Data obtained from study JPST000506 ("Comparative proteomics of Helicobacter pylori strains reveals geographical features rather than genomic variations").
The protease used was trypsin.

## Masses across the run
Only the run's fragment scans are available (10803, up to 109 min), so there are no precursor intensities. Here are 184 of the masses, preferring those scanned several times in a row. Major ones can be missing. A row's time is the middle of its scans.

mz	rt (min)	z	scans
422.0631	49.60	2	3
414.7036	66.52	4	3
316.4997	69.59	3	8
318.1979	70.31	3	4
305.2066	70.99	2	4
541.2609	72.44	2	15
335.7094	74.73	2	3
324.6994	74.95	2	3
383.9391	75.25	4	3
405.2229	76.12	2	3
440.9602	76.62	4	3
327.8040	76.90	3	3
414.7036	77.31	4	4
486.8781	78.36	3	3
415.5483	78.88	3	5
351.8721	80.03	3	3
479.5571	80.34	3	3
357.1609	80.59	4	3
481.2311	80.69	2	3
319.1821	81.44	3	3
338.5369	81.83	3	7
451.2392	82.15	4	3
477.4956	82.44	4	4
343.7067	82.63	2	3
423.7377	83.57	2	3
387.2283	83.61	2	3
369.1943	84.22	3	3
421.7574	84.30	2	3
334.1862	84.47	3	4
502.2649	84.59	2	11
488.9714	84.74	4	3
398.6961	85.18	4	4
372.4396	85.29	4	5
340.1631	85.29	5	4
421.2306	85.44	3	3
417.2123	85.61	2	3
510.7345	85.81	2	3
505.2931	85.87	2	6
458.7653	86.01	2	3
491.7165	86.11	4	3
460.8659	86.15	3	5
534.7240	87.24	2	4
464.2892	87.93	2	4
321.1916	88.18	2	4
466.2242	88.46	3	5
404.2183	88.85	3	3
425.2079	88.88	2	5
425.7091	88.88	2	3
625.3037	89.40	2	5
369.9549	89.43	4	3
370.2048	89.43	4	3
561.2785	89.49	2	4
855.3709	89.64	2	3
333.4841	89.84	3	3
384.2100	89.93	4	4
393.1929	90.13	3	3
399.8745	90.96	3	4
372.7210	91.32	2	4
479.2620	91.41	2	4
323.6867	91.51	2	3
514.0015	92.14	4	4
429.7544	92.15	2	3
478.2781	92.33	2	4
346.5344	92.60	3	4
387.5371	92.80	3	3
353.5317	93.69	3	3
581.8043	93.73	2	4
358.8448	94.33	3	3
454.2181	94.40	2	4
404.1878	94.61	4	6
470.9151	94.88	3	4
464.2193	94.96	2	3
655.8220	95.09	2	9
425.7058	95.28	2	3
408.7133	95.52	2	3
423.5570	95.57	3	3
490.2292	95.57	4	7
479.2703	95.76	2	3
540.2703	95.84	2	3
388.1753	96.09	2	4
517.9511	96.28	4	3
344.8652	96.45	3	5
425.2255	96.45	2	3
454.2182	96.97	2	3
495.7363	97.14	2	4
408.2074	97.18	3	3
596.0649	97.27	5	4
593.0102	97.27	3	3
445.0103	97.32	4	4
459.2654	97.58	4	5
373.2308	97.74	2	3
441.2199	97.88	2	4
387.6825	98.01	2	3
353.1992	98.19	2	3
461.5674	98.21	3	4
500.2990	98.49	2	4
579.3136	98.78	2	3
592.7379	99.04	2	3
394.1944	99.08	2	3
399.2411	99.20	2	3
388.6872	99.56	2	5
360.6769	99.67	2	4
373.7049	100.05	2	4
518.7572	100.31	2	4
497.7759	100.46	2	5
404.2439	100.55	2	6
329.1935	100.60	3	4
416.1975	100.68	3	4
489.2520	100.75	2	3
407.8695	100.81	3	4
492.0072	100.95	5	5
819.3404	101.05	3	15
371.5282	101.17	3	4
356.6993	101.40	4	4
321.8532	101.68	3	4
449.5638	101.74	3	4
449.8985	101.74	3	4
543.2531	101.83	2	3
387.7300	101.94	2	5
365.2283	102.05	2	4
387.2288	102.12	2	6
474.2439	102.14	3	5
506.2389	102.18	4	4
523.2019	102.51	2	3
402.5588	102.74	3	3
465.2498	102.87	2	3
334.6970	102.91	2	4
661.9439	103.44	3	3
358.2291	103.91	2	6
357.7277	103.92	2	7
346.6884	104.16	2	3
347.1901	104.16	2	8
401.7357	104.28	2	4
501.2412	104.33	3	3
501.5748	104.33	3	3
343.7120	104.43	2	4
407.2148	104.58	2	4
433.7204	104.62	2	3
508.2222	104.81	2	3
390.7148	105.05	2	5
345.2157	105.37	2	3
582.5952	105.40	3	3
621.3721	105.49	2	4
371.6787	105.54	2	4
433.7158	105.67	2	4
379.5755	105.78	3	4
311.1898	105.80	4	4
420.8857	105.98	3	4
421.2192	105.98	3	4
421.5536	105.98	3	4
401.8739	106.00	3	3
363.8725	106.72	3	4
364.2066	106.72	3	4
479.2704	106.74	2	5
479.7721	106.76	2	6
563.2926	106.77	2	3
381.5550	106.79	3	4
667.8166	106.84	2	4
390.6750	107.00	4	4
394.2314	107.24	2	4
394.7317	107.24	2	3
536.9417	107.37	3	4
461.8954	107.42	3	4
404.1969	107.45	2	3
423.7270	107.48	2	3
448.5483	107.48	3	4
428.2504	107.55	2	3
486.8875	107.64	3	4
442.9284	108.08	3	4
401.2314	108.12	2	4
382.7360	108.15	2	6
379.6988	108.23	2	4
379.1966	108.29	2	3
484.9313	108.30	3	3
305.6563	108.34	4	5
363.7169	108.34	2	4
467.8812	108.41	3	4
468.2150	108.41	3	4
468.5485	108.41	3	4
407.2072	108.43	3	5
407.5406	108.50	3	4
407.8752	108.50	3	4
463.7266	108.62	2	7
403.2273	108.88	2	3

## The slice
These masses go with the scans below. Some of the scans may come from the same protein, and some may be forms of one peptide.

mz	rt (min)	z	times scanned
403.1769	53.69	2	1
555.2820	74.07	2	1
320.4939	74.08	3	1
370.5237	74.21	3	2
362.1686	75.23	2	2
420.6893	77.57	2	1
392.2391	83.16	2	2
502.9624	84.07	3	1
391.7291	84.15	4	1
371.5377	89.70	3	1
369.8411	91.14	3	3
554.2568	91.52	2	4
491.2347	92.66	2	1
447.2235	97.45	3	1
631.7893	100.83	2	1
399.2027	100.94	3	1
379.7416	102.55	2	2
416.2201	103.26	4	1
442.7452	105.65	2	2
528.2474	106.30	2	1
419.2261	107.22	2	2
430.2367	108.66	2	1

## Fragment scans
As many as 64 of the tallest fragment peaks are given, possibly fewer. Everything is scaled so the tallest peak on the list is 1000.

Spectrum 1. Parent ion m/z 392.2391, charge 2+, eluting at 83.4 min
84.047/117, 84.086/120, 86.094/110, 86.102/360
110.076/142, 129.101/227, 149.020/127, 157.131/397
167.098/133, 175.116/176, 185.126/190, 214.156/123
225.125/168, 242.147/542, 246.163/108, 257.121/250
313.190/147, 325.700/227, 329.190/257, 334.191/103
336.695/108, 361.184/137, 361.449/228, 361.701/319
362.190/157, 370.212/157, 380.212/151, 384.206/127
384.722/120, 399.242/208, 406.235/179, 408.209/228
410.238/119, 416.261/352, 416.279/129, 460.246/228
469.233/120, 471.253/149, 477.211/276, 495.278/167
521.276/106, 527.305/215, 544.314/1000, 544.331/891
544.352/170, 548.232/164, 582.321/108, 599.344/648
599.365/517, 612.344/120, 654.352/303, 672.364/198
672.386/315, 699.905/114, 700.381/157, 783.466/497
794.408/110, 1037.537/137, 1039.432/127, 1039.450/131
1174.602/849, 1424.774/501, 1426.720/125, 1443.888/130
Possible identities: no confident match

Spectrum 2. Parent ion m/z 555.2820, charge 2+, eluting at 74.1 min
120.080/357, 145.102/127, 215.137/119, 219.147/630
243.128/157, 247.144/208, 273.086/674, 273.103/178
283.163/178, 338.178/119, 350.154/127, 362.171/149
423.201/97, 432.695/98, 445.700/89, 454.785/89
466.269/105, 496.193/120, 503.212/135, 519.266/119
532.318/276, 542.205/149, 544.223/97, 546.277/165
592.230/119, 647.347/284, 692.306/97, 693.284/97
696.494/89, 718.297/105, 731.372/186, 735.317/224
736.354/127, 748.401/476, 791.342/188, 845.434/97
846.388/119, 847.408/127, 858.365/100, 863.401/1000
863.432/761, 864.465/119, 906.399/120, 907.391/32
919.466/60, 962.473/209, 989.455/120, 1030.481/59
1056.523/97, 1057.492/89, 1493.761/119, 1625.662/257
Possible identities:
1. FVDTN(deam)TQRK	95%
Source protein: Trigger factor (tig, P56420)
Marked peaks: 532.318 -> y4, 647.347 -> y5, 748.401 -> y6, 863.432 -> y7, 247.144 -> b2, 362.171 -> b3, 731.372 -> y6-17, 846.388 -> y7-17, 423.201 -> y7-18^2, 219.147 -> a2, 546.277 -> prec-18^2, 120.080 -> immonium F

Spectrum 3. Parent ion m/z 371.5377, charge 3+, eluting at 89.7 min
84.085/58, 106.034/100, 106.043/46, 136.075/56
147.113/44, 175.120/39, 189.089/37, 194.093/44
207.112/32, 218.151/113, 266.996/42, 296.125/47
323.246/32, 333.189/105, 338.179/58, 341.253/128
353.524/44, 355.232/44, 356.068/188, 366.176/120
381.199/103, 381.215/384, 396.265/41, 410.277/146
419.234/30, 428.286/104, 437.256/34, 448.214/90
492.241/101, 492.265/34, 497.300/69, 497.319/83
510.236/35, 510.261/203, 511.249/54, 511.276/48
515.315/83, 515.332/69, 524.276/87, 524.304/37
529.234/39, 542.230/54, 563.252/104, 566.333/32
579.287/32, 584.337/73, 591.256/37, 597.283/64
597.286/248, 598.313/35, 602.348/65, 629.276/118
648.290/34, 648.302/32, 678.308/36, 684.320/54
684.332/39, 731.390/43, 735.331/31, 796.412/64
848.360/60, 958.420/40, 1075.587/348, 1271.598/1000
Possible identities:
1. KLVSSSEYAK at M+1	99%
Source protein: RNA polymerase sigma factor RpoD (rpoD, Q9ZMY3)
Marked peaks: 147.113 -> y1, 218.151 -> y2, 381.215 -> y3, 510.261 -> y4, 597.286 -> y5, 684.320 -> y6, 492.265 -> y9^2, 341.253 -> b3, 428.286 -> b4, 515.315 -> b5, 602.348 -> b6, 731.390 -> b7, 492.241 -> y4-18, 579.287 -> y5-18, 323.246 -> b3-18, 410.277 -> b4-18, 497.300 -> b5-18, 584.337 -> b6-18, 136.075 -> immonium Y

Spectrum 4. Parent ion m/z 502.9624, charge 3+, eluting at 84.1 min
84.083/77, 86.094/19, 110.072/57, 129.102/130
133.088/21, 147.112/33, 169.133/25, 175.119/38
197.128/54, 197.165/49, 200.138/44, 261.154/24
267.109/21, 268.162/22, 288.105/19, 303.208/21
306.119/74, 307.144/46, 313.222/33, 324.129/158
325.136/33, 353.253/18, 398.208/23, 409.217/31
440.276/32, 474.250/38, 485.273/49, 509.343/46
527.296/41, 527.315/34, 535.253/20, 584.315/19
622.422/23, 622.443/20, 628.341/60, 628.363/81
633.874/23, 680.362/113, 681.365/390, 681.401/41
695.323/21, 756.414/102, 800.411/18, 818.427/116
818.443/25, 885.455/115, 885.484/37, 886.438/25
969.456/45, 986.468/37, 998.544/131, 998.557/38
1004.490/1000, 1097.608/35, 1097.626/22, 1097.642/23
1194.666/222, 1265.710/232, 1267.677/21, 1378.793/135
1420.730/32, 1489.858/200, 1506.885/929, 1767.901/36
Possible identities:
1. KIAPVIEQTSHKR	99%
Source protein: Beta sliding clamp (dnaN, Q9ZLX4)
Marked peaks: 175.119 -> y1, 303.208 -> y2, 440.276 -> y3, 527.296 -> y4, 628.363 -> y5, 756.414 -> y6, 885.455 -> y7, 998.544 -> y8, 1097.608 -> y9, 1194.666 -> y10, 1265.710 -> y11, 1378.793 -> y12, 313.222 -> b3, 509.343 -> b5, 622.422 -> b6, 197.128 -> b4-17^2, 1506.885 -> prec, 86.094 -> immonium L/I, 110.072 -> immonium H

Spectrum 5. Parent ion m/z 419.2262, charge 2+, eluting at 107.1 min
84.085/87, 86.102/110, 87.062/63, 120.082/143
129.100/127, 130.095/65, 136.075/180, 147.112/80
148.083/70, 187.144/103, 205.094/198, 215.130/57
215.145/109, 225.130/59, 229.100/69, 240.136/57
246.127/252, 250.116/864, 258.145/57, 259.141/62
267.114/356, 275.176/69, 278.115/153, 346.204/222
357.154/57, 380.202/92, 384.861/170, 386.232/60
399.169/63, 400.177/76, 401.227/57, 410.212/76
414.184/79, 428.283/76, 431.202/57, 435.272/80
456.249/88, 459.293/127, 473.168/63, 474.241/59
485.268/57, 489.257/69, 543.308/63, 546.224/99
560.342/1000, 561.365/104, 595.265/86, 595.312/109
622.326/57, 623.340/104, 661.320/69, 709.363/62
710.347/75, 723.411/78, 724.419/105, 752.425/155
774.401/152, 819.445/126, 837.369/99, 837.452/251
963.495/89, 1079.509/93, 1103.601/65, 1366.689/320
Possible identities:
1. (cam)-GYTLAQK	80%
2. other	20%
Source protein: Aconitate hydratase B (acnB, P56418), if the peptide is right
Marked peaks: 147.112 -> y1, 275.176 -> y2, 346.204 -> y3, 459.293 -> y4, 560.342 -> y5, 723.411 -> y6, 278.115 -> b2, 258.145 -> y2-17, 543.308 -> y5-17, 474.241 -> b4-18, 250.116 -> a2, 837.452 -> prec, 136.075 -> immonium Y

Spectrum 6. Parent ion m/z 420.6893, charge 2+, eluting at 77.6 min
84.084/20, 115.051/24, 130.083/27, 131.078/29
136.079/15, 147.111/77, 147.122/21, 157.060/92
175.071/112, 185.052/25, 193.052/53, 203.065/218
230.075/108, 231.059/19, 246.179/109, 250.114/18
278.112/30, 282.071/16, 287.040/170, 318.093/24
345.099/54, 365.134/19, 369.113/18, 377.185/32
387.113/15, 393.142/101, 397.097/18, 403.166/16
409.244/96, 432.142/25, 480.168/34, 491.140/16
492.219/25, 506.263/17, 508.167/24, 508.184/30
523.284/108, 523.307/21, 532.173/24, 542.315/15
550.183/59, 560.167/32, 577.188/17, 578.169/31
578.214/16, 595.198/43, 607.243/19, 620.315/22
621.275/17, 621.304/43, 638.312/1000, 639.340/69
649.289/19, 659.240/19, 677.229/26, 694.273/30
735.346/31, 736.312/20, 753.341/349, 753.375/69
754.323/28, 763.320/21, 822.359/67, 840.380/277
Possible identities:
1. SDDNYVK	99%
Source protein: Urease subunit alpha (ureA, Q9ZMZ4)
Marked peaks: 147.111 -> y1, 246.179 -> y2, 409.244 -> y3, 523.284 -> y4, 638.312 -> y5, 753.341 -> y6, 203.065 -> b2, 318.093 -> b3, 595.198 -> b5, 694.273 -> b6, 506.263 -> y4-17, 736.312 -> y6-17, 185.052 -> b2-18, 577.188 -> b5-18, 578.169 -> b5-17, 677.229 -> b6-17, 175.071 -> a2, 230.075 -> internal DN, 231.059 -> internal DD, 278.112 -> internal NY, 393.142 -> internal DNY, 508.167 -> internal DDNY

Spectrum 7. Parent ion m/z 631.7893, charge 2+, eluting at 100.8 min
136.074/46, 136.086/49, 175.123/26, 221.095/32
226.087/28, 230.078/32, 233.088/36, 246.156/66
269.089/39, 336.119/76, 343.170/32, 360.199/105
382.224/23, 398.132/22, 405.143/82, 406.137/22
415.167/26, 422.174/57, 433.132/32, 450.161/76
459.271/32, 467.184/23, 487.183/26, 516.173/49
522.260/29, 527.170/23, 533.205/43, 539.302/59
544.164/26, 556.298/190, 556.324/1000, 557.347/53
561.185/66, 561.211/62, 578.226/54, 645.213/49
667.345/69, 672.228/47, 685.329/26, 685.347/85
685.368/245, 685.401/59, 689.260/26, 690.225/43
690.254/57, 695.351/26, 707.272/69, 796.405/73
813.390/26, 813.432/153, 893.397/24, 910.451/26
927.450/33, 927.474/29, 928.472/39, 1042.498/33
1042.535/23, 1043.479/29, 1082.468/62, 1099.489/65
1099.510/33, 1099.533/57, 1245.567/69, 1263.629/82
Possible identities:
1. YGDNQEPVNAR	99%
Source protein: TonB-dependent receptor family protein (F7218_04630, A0A7K1P0Z6)
Marked peaks: 175.123 -> y1, 246.156 -> y2, 360.199 -> y3, 459.271 -> y4, 556.324 -> y5, 685.368 -> y6, 813.432 -> y7, 927.474 -> y8, 1042.498 -> y9, 1099.510 -> y10, 221.095 -> b2, 336.119 -> b3, 450.161 -> b4, 578.226 -> b5, 707.272 -> b6, 343.170 -> y3-17, 539.302 -> y5-17, 667.345 -> y6-18, 796.405 -> y7-17, 910.451 -> y8-17, 1082.468 -> y10-17, 433.132 -> b4-17, 561.185 -> b5-17, 689.260 -> b6-18, 690.225 -> b6-17, 230.078 -> internal DN, 487.183 -> internal DNQE, 136.074 -> immonium Y

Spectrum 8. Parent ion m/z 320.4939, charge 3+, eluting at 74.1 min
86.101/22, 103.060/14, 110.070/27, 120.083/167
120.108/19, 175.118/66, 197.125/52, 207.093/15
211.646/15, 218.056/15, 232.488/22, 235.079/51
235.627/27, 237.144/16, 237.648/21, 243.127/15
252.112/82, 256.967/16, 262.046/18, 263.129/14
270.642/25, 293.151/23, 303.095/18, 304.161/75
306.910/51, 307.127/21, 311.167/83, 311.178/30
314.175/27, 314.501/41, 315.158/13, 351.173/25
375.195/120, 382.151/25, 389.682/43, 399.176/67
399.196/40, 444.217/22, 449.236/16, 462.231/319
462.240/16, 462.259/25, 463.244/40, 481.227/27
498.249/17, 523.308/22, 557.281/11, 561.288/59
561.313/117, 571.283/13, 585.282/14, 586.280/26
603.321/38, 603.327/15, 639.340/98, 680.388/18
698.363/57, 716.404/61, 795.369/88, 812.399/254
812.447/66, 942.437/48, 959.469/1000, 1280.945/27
Possible identities:
1. FNHVSAER	99%
Source protein: Glucokinase (glk, O25731)
Marked peaks: 175.118 -> y1, 304.161 -> y2, 375.195 -> y3, 462.231 -> y4, 698.363 -> y6, 812.399 -> y7, 399.176 -> b3, 498.249 -> b4, 585.282 -> b5, 444.217 -> y4-18, 795.369 -> y7-17, 382.151 -> b3-17, 481.227 -> b4-17, 557.281 -> a5, 959.469 -> prec, 110.070 -> immonium H, 120.083 -> immonium F

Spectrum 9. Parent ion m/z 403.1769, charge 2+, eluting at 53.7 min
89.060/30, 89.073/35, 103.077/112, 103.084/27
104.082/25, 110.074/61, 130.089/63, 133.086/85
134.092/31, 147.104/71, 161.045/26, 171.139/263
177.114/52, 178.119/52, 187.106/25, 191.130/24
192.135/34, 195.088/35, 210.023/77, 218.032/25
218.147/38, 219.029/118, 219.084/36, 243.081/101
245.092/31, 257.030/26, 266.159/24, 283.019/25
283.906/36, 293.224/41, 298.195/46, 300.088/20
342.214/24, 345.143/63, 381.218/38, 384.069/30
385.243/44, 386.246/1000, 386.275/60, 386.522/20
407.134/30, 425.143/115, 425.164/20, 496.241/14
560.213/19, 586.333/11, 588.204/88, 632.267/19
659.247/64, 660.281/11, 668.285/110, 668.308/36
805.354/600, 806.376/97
Possible identities:
1. HGDDYAK	99%
Source protein: UPF0174 protein HP_1588 (HP_1588, O26107) (or a close relative)
Marked peaks: 218.147 -> y2, 381.218 -> y3, 496.241 -> y4, 668.285 -> y6, 195.088 -> b2, 425.143 -> b4, 588.204 -> b5, 659.247 -> b6, 130.089 -> y1-17, 407.134 -> b4-18, 560.213 -> a5, 805.354 -> prec, 110.074 -> immonium H

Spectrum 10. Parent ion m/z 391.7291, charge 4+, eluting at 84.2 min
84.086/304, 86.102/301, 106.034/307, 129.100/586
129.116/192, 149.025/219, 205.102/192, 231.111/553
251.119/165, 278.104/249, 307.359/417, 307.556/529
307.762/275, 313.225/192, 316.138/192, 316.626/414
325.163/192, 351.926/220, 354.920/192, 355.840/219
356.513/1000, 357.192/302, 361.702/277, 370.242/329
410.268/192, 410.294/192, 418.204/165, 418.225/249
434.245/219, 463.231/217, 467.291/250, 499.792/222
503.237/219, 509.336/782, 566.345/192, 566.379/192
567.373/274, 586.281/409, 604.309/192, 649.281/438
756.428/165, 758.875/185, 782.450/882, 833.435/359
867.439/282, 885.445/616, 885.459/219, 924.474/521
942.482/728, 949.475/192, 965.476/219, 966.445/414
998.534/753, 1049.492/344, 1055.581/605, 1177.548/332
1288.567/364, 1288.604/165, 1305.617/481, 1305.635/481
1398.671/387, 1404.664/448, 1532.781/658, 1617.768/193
Possible identities: not identified

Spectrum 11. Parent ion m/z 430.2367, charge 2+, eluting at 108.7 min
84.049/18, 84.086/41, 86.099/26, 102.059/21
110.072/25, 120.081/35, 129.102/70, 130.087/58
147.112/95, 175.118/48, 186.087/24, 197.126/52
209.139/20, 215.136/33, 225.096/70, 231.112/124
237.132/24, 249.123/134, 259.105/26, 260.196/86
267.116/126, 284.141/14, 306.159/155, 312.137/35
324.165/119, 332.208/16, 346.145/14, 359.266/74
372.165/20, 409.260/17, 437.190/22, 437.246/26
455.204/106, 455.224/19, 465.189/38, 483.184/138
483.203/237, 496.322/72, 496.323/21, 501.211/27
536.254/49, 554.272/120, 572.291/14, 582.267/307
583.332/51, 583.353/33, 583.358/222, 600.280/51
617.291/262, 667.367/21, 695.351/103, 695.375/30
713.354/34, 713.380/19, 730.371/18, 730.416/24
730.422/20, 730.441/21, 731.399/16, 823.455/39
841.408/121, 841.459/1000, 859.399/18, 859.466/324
Possible identities:
1. EFSHVIK	99%
Source protein: a variant or close relative of Aspartate ammonia-lyase (aspA, P56149)
Marked peaks: 147.112 -> y1, 260.196 -> y2, 359.266 -> y3, 496.323 -> y4, 583.358 -> y5, 730.422 -> y6, 501.211 -> b4, 600.280 -> b5, 713.354 -> b6, 129.102 -> y1-18, 130.087 -> y1-17, 259.105 -> b2-18, 346.145 -> b3-18, 483.203 -> b4-18, 582.267 -> b5-18, 695.351 -> b6-18, 249.123 -> a2, 859.466 -> prec, 324.165 -> internal SHV, 372.165 -> internal FSH, 437.246 -> internal SHVI, 86.099 -> immonium L/I, 110.072 -> immonium H, 120.081 -> immonium F

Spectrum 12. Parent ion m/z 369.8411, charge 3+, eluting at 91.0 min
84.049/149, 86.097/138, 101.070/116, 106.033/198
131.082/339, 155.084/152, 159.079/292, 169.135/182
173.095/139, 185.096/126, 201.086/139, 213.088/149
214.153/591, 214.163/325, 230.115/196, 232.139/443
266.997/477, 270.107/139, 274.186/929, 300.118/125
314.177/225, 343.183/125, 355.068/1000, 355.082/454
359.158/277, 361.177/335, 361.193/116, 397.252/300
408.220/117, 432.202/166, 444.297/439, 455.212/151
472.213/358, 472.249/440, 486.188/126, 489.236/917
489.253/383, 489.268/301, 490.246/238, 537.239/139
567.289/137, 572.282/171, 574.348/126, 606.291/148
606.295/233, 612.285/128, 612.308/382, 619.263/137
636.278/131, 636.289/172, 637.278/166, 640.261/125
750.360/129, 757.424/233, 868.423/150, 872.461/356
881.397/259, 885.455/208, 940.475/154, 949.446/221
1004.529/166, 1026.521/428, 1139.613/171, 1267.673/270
Possible identities:
1. SAAELM(ox)QEGR	99%
Source protein: a variant or close relative of Urease subunit alpha (ureA, Q9ZMZ4)
Marked peaks: 232.139 -> y2, 361.177 -> y3, 489.236 -> y4, 636.278 -> y5, 949.446 -> y8, 159.079 -> b2, 230.115 -> b3, 359.158 -> b4, 472.249 -> b5, 619.263 -> b6, 472.213 -> y4-17, 572.282 -> y5-64, 131.082 -> a2, 86.097 -> immonium L/I, 101.070 -> immonium Q

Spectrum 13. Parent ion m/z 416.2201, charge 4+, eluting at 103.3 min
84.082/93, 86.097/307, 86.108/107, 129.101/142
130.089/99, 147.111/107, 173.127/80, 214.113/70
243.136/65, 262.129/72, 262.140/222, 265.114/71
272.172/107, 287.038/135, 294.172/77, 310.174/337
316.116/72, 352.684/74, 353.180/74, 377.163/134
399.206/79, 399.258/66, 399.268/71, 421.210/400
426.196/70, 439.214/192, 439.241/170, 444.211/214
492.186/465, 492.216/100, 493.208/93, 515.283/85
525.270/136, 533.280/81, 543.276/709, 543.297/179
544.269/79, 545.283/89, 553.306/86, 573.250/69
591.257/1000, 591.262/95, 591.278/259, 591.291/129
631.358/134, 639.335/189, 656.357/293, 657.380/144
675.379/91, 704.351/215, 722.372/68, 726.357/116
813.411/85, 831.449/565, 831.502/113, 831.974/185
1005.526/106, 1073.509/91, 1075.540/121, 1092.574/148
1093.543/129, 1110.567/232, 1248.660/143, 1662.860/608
Possible identities:
1. RHNEK(cam)LTSSIEYK	20%
2. RHNE(cam)KLTSSIEYK	15%
3. (cam)-RHNEKLTSSIEYK	10%
4. (cam)-RHNEKLTSSLEYK	10%
5. other	45%
Source protein: UPF0174 protein HP_1588 (HP_1588, O26107) (or a close relative), if the peptide is right
Marked peaks for the leading candidate: 147.111 -> y1, 310.174 -> y2, 439.214 -> y3, 639.335 -> y5, 726.357 -> y6, 294.172 -> b2, 722.372 -> b5, 1110.567 -> b9, 129.101 -> y1-18, 130.089 -> y1-17, 421.210 -> y3-18, 704.351 -> b5-18, 352.684 -> b5-18^2, 353.180 -> b5-17^2, 1005.526 -> b8-18, 1092.574 -> b9-18, 1093.543 -> b9-17, 86.097 -> immonium L/I

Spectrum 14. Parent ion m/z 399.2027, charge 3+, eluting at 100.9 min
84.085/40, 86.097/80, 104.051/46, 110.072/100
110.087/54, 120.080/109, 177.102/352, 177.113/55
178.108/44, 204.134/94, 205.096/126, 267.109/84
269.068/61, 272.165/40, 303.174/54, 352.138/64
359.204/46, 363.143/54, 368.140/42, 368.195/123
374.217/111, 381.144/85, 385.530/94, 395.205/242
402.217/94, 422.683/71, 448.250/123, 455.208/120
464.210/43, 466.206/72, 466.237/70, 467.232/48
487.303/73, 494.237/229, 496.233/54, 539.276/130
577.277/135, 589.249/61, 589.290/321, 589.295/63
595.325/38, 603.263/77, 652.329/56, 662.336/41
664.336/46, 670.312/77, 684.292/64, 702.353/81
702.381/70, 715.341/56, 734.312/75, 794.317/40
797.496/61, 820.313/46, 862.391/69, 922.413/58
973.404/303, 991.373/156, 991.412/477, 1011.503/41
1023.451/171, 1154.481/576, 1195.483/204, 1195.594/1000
Possible identities:
1. HENIIGHGYR	95%
Source protein: Malate:quinone oxidoreductase (mqo, O24913)
Marked peaks: 395.205 -> y3, 589.290 -> y5, 702.381 -> y6, 267.109 -> b2, 494.237 -> b4, 664.336 -> b6, 363.143 -> b3-18, 1195.594 -> prec, 86.097 -> immonium L/I, 110.072 -> immonium H

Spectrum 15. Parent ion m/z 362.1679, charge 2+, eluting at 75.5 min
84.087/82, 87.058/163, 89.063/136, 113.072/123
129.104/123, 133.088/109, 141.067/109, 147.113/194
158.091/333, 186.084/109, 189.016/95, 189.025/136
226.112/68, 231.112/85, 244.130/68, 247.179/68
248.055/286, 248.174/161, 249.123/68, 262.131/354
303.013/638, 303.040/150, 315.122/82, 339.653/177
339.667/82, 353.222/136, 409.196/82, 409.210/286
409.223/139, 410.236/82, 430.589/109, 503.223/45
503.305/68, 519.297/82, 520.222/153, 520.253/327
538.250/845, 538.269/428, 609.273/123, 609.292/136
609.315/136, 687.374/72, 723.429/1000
Possible identities: not identified

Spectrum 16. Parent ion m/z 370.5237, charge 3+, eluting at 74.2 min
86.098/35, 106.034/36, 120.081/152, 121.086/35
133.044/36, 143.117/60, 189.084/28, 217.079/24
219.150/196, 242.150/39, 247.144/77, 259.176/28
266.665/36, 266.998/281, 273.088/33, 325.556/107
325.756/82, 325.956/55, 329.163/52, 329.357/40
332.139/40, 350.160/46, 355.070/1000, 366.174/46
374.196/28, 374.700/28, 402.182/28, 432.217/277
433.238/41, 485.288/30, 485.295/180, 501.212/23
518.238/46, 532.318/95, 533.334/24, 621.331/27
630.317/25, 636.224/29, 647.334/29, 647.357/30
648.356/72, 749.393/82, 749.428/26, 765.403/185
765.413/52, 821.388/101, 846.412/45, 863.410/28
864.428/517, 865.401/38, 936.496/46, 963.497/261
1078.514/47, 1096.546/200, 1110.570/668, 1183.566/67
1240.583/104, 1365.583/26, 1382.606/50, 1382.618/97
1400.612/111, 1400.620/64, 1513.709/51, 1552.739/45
Possible identities:
1. FVDTN(deam)TQRK	35%
2. other	65%
Source protein: Trigger factor (tig, P56420), if the peptide is right
Marked peaks: 532.318 -> y4, 266.665 -> y4^2, 647.357 -> y5, 374.700 -> y6^2, 863.410 -> y7, 432.217 -> y7^2, 247.144 -> b2, 630.317 -> y5-17, 846.412 -> y7-17, 219.150 -> a2, 120.081 -> immonium F, 121.086 -> immonium F+i

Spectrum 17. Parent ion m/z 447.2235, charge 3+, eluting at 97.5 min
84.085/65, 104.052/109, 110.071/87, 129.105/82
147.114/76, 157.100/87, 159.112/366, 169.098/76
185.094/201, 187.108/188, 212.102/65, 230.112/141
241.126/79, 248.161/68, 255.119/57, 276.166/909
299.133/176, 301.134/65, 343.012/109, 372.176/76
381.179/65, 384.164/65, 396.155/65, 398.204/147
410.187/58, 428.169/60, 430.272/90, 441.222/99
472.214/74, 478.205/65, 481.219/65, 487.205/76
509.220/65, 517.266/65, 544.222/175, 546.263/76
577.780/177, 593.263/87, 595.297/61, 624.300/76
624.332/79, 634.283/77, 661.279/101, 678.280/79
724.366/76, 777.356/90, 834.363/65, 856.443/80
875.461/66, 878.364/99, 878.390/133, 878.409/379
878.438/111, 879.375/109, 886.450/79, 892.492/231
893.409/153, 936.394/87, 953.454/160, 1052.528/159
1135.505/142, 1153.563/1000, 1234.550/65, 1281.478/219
Possible identities:
1. SVTVYRNEDTR	90%
Source protein: DUF1523 domain-containing protein (C2R72_00290, A0A2T6VYL2)
Marked peaks: 276.166 -> y2, 634.283 -> y5, 953.454 -> y7, 1052.528 -> y8, 1153.563 -> y9, 187.108 -> b2, 169.098 -> b2-18, 159.112 -> a2, 441.222 -> prec-18^3

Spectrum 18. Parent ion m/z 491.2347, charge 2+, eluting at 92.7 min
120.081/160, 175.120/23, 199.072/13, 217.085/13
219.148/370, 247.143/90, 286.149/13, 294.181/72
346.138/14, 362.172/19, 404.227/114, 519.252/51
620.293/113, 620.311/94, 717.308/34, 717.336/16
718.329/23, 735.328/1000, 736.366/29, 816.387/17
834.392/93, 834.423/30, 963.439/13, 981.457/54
Compared with scan 2, the neutral mass is about 128.09 Da lighter. Shared peaks include that scan's b2 and b3. Moved by the same mass: that scan's y4 to 404.227 (y3 here), y5 to 519.252 (y4 here), y6 to 620.293 (y5 here), y7 to 735.328 (y6 here).
Possible identities:
1. FVDTN(deam)TQR	99%
Source protein: Trigger factor (tig, P56420)
Marked peaks: 175.120 -> y1, 404.227 -> y3, 519.252 -> y4, 620.293 -> y5, 735.328 -> y6, 834.392 -> y7, 247.143 -> b2, 362.172 -> b3, 286.149 -> y2-17, 717.308 -> y6-18, 816.387 -> y7-18, 219.148 -> a2, 981.457 -> prec, 120.081 -> immonium F

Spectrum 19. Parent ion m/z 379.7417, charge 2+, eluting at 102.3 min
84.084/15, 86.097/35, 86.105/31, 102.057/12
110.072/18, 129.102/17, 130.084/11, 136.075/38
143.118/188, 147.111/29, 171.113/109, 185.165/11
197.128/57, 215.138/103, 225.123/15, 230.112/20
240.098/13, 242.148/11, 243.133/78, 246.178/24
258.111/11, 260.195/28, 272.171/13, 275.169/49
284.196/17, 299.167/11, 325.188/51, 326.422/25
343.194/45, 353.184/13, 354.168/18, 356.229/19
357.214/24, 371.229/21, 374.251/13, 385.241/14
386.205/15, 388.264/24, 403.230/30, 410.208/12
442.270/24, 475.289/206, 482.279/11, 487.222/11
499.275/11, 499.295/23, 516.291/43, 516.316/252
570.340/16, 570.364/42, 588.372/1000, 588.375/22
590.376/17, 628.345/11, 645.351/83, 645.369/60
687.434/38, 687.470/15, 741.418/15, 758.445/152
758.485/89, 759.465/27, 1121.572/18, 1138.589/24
Possible identities:
1. AVLTQVK	90%
Source protein: Transcription termination/antitermination protein NusA (nusA, Q9ZJA6)
Marked peaks: 147.111 -> y1, 246.178 -> y2, 475.289 -> y4, 588.372 -> y5, 687.434 -> y6, 171.113 -> b2, 284.196 -> b3, 385.241 -> b4, 129.102 -> y1-18, 130.084 -> y1-17, 356.229 -> y3-18, 357.214 -> y3-17, 570.364 -> y5-18, 143.118 -> a2, 371.229 -> prec-17^2, 197.128 -> internal LT-18, 215.138 -> internal LT, 230.112 -> internal TQ, 343.194 -> internal LTQ, 86.097 -> immonium L/I

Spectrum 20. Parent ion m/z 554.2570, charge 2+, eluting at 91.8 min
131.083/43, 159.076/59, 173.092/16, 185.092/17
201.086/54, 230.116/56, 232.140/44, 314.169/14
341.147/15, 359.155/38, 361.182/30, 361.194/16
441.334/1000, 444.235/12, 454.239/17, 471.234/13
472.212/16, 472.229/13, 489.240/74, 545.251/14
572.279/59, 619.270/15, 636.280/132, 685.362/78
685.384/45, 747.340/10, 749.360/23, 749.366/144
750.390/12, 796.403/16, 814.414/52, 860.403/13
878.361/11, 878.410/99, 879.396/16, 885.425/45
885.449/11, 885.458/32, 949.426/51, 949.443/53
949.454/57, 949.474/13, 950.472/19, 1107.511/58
Same neutral mass as scan 12, in a different charge state. Recurring here: that scan's b3, b4, b6, y2, y3, y4, y5 and y8.
Possible identities:
1. SAAELM(ox)QEGR	99%
Source protein: a variant or close relative of Urease subunit alpha (ureA, Q9ZMZ4)
Marked peaks: 232.140 -> y2, 361.182 -> y3, 489.240 -> y4, 636.280 -> y5, 749.360 -> y6, 878.410 -> y7, 949.443 -> y8, 159.076 -> b2, 230.116 -> b3, 359.155 -> b4, 619.270 -> b6, 747.340 -> b7, 471.234 -> y4-18, 472.212 -> y4-17, 572.279 -> y5-64, 685.362 -> y6-64, 860.403 -> y7-18, 341.147 -> b4-18, 131.083 -> a2, 545.251 -> prec-18^2, 1107.511 -> prec, 314.169 -> internal AEL

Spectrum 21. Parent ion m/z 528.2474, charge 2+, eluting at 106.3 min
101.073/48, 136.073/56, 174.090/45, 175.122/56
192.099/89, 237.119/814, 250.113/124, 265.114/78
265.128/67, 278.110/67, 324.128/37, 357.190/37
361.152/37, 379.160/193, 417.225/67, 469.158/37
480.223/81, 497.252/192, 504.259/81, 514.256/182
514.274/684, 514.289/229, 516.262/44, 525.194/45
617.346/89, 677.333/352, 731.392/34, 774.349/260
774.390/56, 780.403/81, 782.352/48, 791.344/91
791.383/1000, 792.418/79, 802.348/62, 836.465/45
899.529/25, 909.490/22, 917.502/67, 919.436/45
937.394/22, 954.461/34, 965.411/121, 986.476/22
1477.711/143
Possible identities:
1. TYNYPQNR	99%
Source protein: Peptide chain release factor 1 (prfA, Q9ZMZ0)
Marked peaks: 175.122 -> y1, 417.225 -> y3, 514.274 -> y4, 677.333 -> y5, 791.383 -> y6, 954.461 -> y7, 265.114 -> b2, 379.160 -> b3, 497.252 -> y4-17, 774.349 -> y6-17, 361.152 -> b3-18, 525.194 -> b4-17, 237.119 -> a2, 136.073 -> immonium Y

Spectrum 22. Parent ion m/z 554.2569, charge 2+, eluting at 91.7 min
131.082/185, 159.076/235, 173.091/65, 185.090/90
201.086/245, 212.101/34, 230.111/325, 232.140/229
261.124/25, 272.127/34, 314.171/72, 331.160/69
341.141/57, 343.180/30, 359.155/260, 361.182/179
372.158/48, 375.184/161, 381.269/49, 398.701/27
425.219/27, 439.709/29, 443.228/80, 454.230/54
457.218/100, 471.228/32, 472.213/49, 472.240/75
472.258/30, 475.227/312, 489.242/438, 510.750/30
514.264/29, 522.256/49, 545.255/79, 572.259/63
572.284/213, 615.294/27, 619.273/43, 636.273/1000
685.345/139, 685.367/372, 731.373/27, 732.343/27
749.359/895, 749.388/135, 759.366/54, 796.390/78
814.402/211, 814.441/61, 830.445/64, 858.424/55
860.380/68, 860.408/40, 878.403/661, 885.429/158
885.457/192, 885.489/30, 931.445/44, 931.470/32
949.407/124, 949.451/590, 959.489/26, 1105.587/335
Same precursor as scan 20 and at about the same time. Recurring here: scan 20's b6, y2, y3, y4, y5, y6, y7 and y8.
Possible identities:
1. SAAELM(ox)QEGR	99%
Source protein: a variant or close relative of Urease subunit alpha (ureA, Q9ZMZ4)
Marked peaks: 232.140 -> y2, 361.182 -> y3, 489.242 -> y4, 636.273 -> y5, 749.359 -> y6, 375.184 -> y6^2, 878.403 -> y7, 439.709 -> y7^2, 949.451 -> y8, 475.227 -> y8^2, 159.076 -> b2, 230.111 -> b3, 359.155 -> b4, 472.240 -> b5, 619.273 -> b6, 471.228 -> y4-18, 472.213 -> y4-17, 732.343 -> y6-17, 814.402 -> y7-64, 860.380 -> y7-18, 443.228 -> y8-64^2, 212.101 -> b3-18, 341.141 -> b4-18, 454.230 -> b5-18, 131.082 -> a2, 331.160 -> a4, 522.256 -> prec-64^2, 545.255 -> prec-18^2, 173.091 -> internal AE-28, 201.086 -> internal AE, 261.124 -> internal LM(ox), 314.171 -> internal AEL

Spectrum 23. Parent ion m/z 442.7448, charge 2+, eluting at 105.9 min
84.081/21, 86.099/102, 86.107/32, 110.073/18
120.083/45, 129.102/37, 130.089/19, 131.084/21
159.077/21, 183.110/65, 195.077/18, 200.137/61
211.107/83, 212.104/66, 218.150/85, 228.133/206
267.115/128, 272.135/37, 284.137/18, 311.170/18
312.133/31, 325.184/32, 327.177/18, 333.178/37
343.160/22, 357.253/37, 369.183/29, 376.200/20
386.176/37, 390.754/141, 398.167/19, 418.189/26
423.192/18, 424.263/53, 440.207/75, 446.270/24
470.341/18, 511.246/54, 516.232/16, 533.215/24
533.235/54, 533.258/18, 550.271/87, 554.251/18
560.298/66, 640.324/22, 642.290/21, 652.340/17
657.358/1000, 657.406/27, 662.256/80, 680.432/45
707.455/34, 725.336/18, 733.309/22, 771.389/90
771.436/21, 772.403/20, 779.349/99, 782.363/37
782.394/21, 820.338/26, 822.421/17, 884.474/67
Possible identities:
1. INPNIDAK	98%
Source protein: Diaminopimelate decarboxylase (lysA, B4XMC6)
Marked peaks: 218.150 -> y2, 333.178 -> y3, 560.298 -> y5, 657.358 -> y6, 771.389 -> y7, 228.133 -> b2, 325.184 -> b3, 129.102 -> y1-18, 640.324 -> y6-17, 211.107 -> b2-17, 200.137 -> a2, 884.474 -> prec, 212.104 -> internal NP, 343.160 -> internal NID, 511.246 -> internal PNIDA, 84.081 -> immonium K-17, 86.099 -> immonium L/I

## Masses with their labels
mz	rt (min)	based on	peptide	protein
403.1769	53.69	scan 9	HGDDYAK	HP_1588 (or a close relative)
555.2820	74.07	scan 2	FVDTN(deam)TQRK	tig
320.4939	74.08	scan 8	FNHVSAER	glk
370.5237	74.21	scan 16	FVDTN(deam)TQRK (only a guess)	tig, if the peptide is right
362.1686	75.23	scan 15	not assigned	-
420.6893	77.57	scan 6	SDDNYVK	ureA
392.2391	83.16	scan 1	not assigned	-
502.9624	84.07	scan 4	KIAPVIEQTSHKR	dnaN
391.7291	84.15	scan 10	not assigned	-
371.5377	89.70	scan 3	KLVSSSEYAK at M+1	rpoD
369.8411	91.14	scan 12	SAAELM(ox)QEGR	a variant or close relative of ureA
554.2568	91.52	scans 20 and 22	SAAELM(ox)QEGR	a variant or close relative of ureA
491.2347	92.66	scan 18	FVDTN(deam)TQR	tig
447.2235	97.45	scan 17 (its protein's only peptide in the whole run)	SVTVYRNEDTR	DUF1523 domain-containing protein (A0A2T6VYL2) (rests on one peptide)
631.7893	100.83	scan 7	YGDNQEPVNAR	TonB-dependent receptor family protein (A0A7K1P0Z6)
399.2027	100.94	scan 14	HENIIGHGYR	mqo
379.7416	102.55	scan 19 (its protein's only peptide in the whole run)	AVLTQVK	nusA (rests on one peptide)
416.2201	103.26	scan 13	RHNEK(cam)LTSSIEYK (only a guess)	HP_1588 (or a close relative), if the peptide is right
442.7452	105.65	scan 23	INPNIDAK	lysA
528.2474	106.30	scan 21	TYNYPQNR	prfA
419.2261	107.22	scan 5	(cam)-GYTLAQK (uncertain)	acnB, if the peptide is right
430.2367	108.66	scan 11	EFSHVIK	a variant or close relative of aspA

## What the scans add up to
- Scans 2 and 18: 2 peptides of Trigger factor (tig, P56420). These scans cover residues 153-161 of its 451 residues. Scan 16 may belong here too.
- Scans 6, 12, 20 and 22: 2 peptides of Urease subunit alpha (ureA, Q9ZMZ4) or of its close relatives.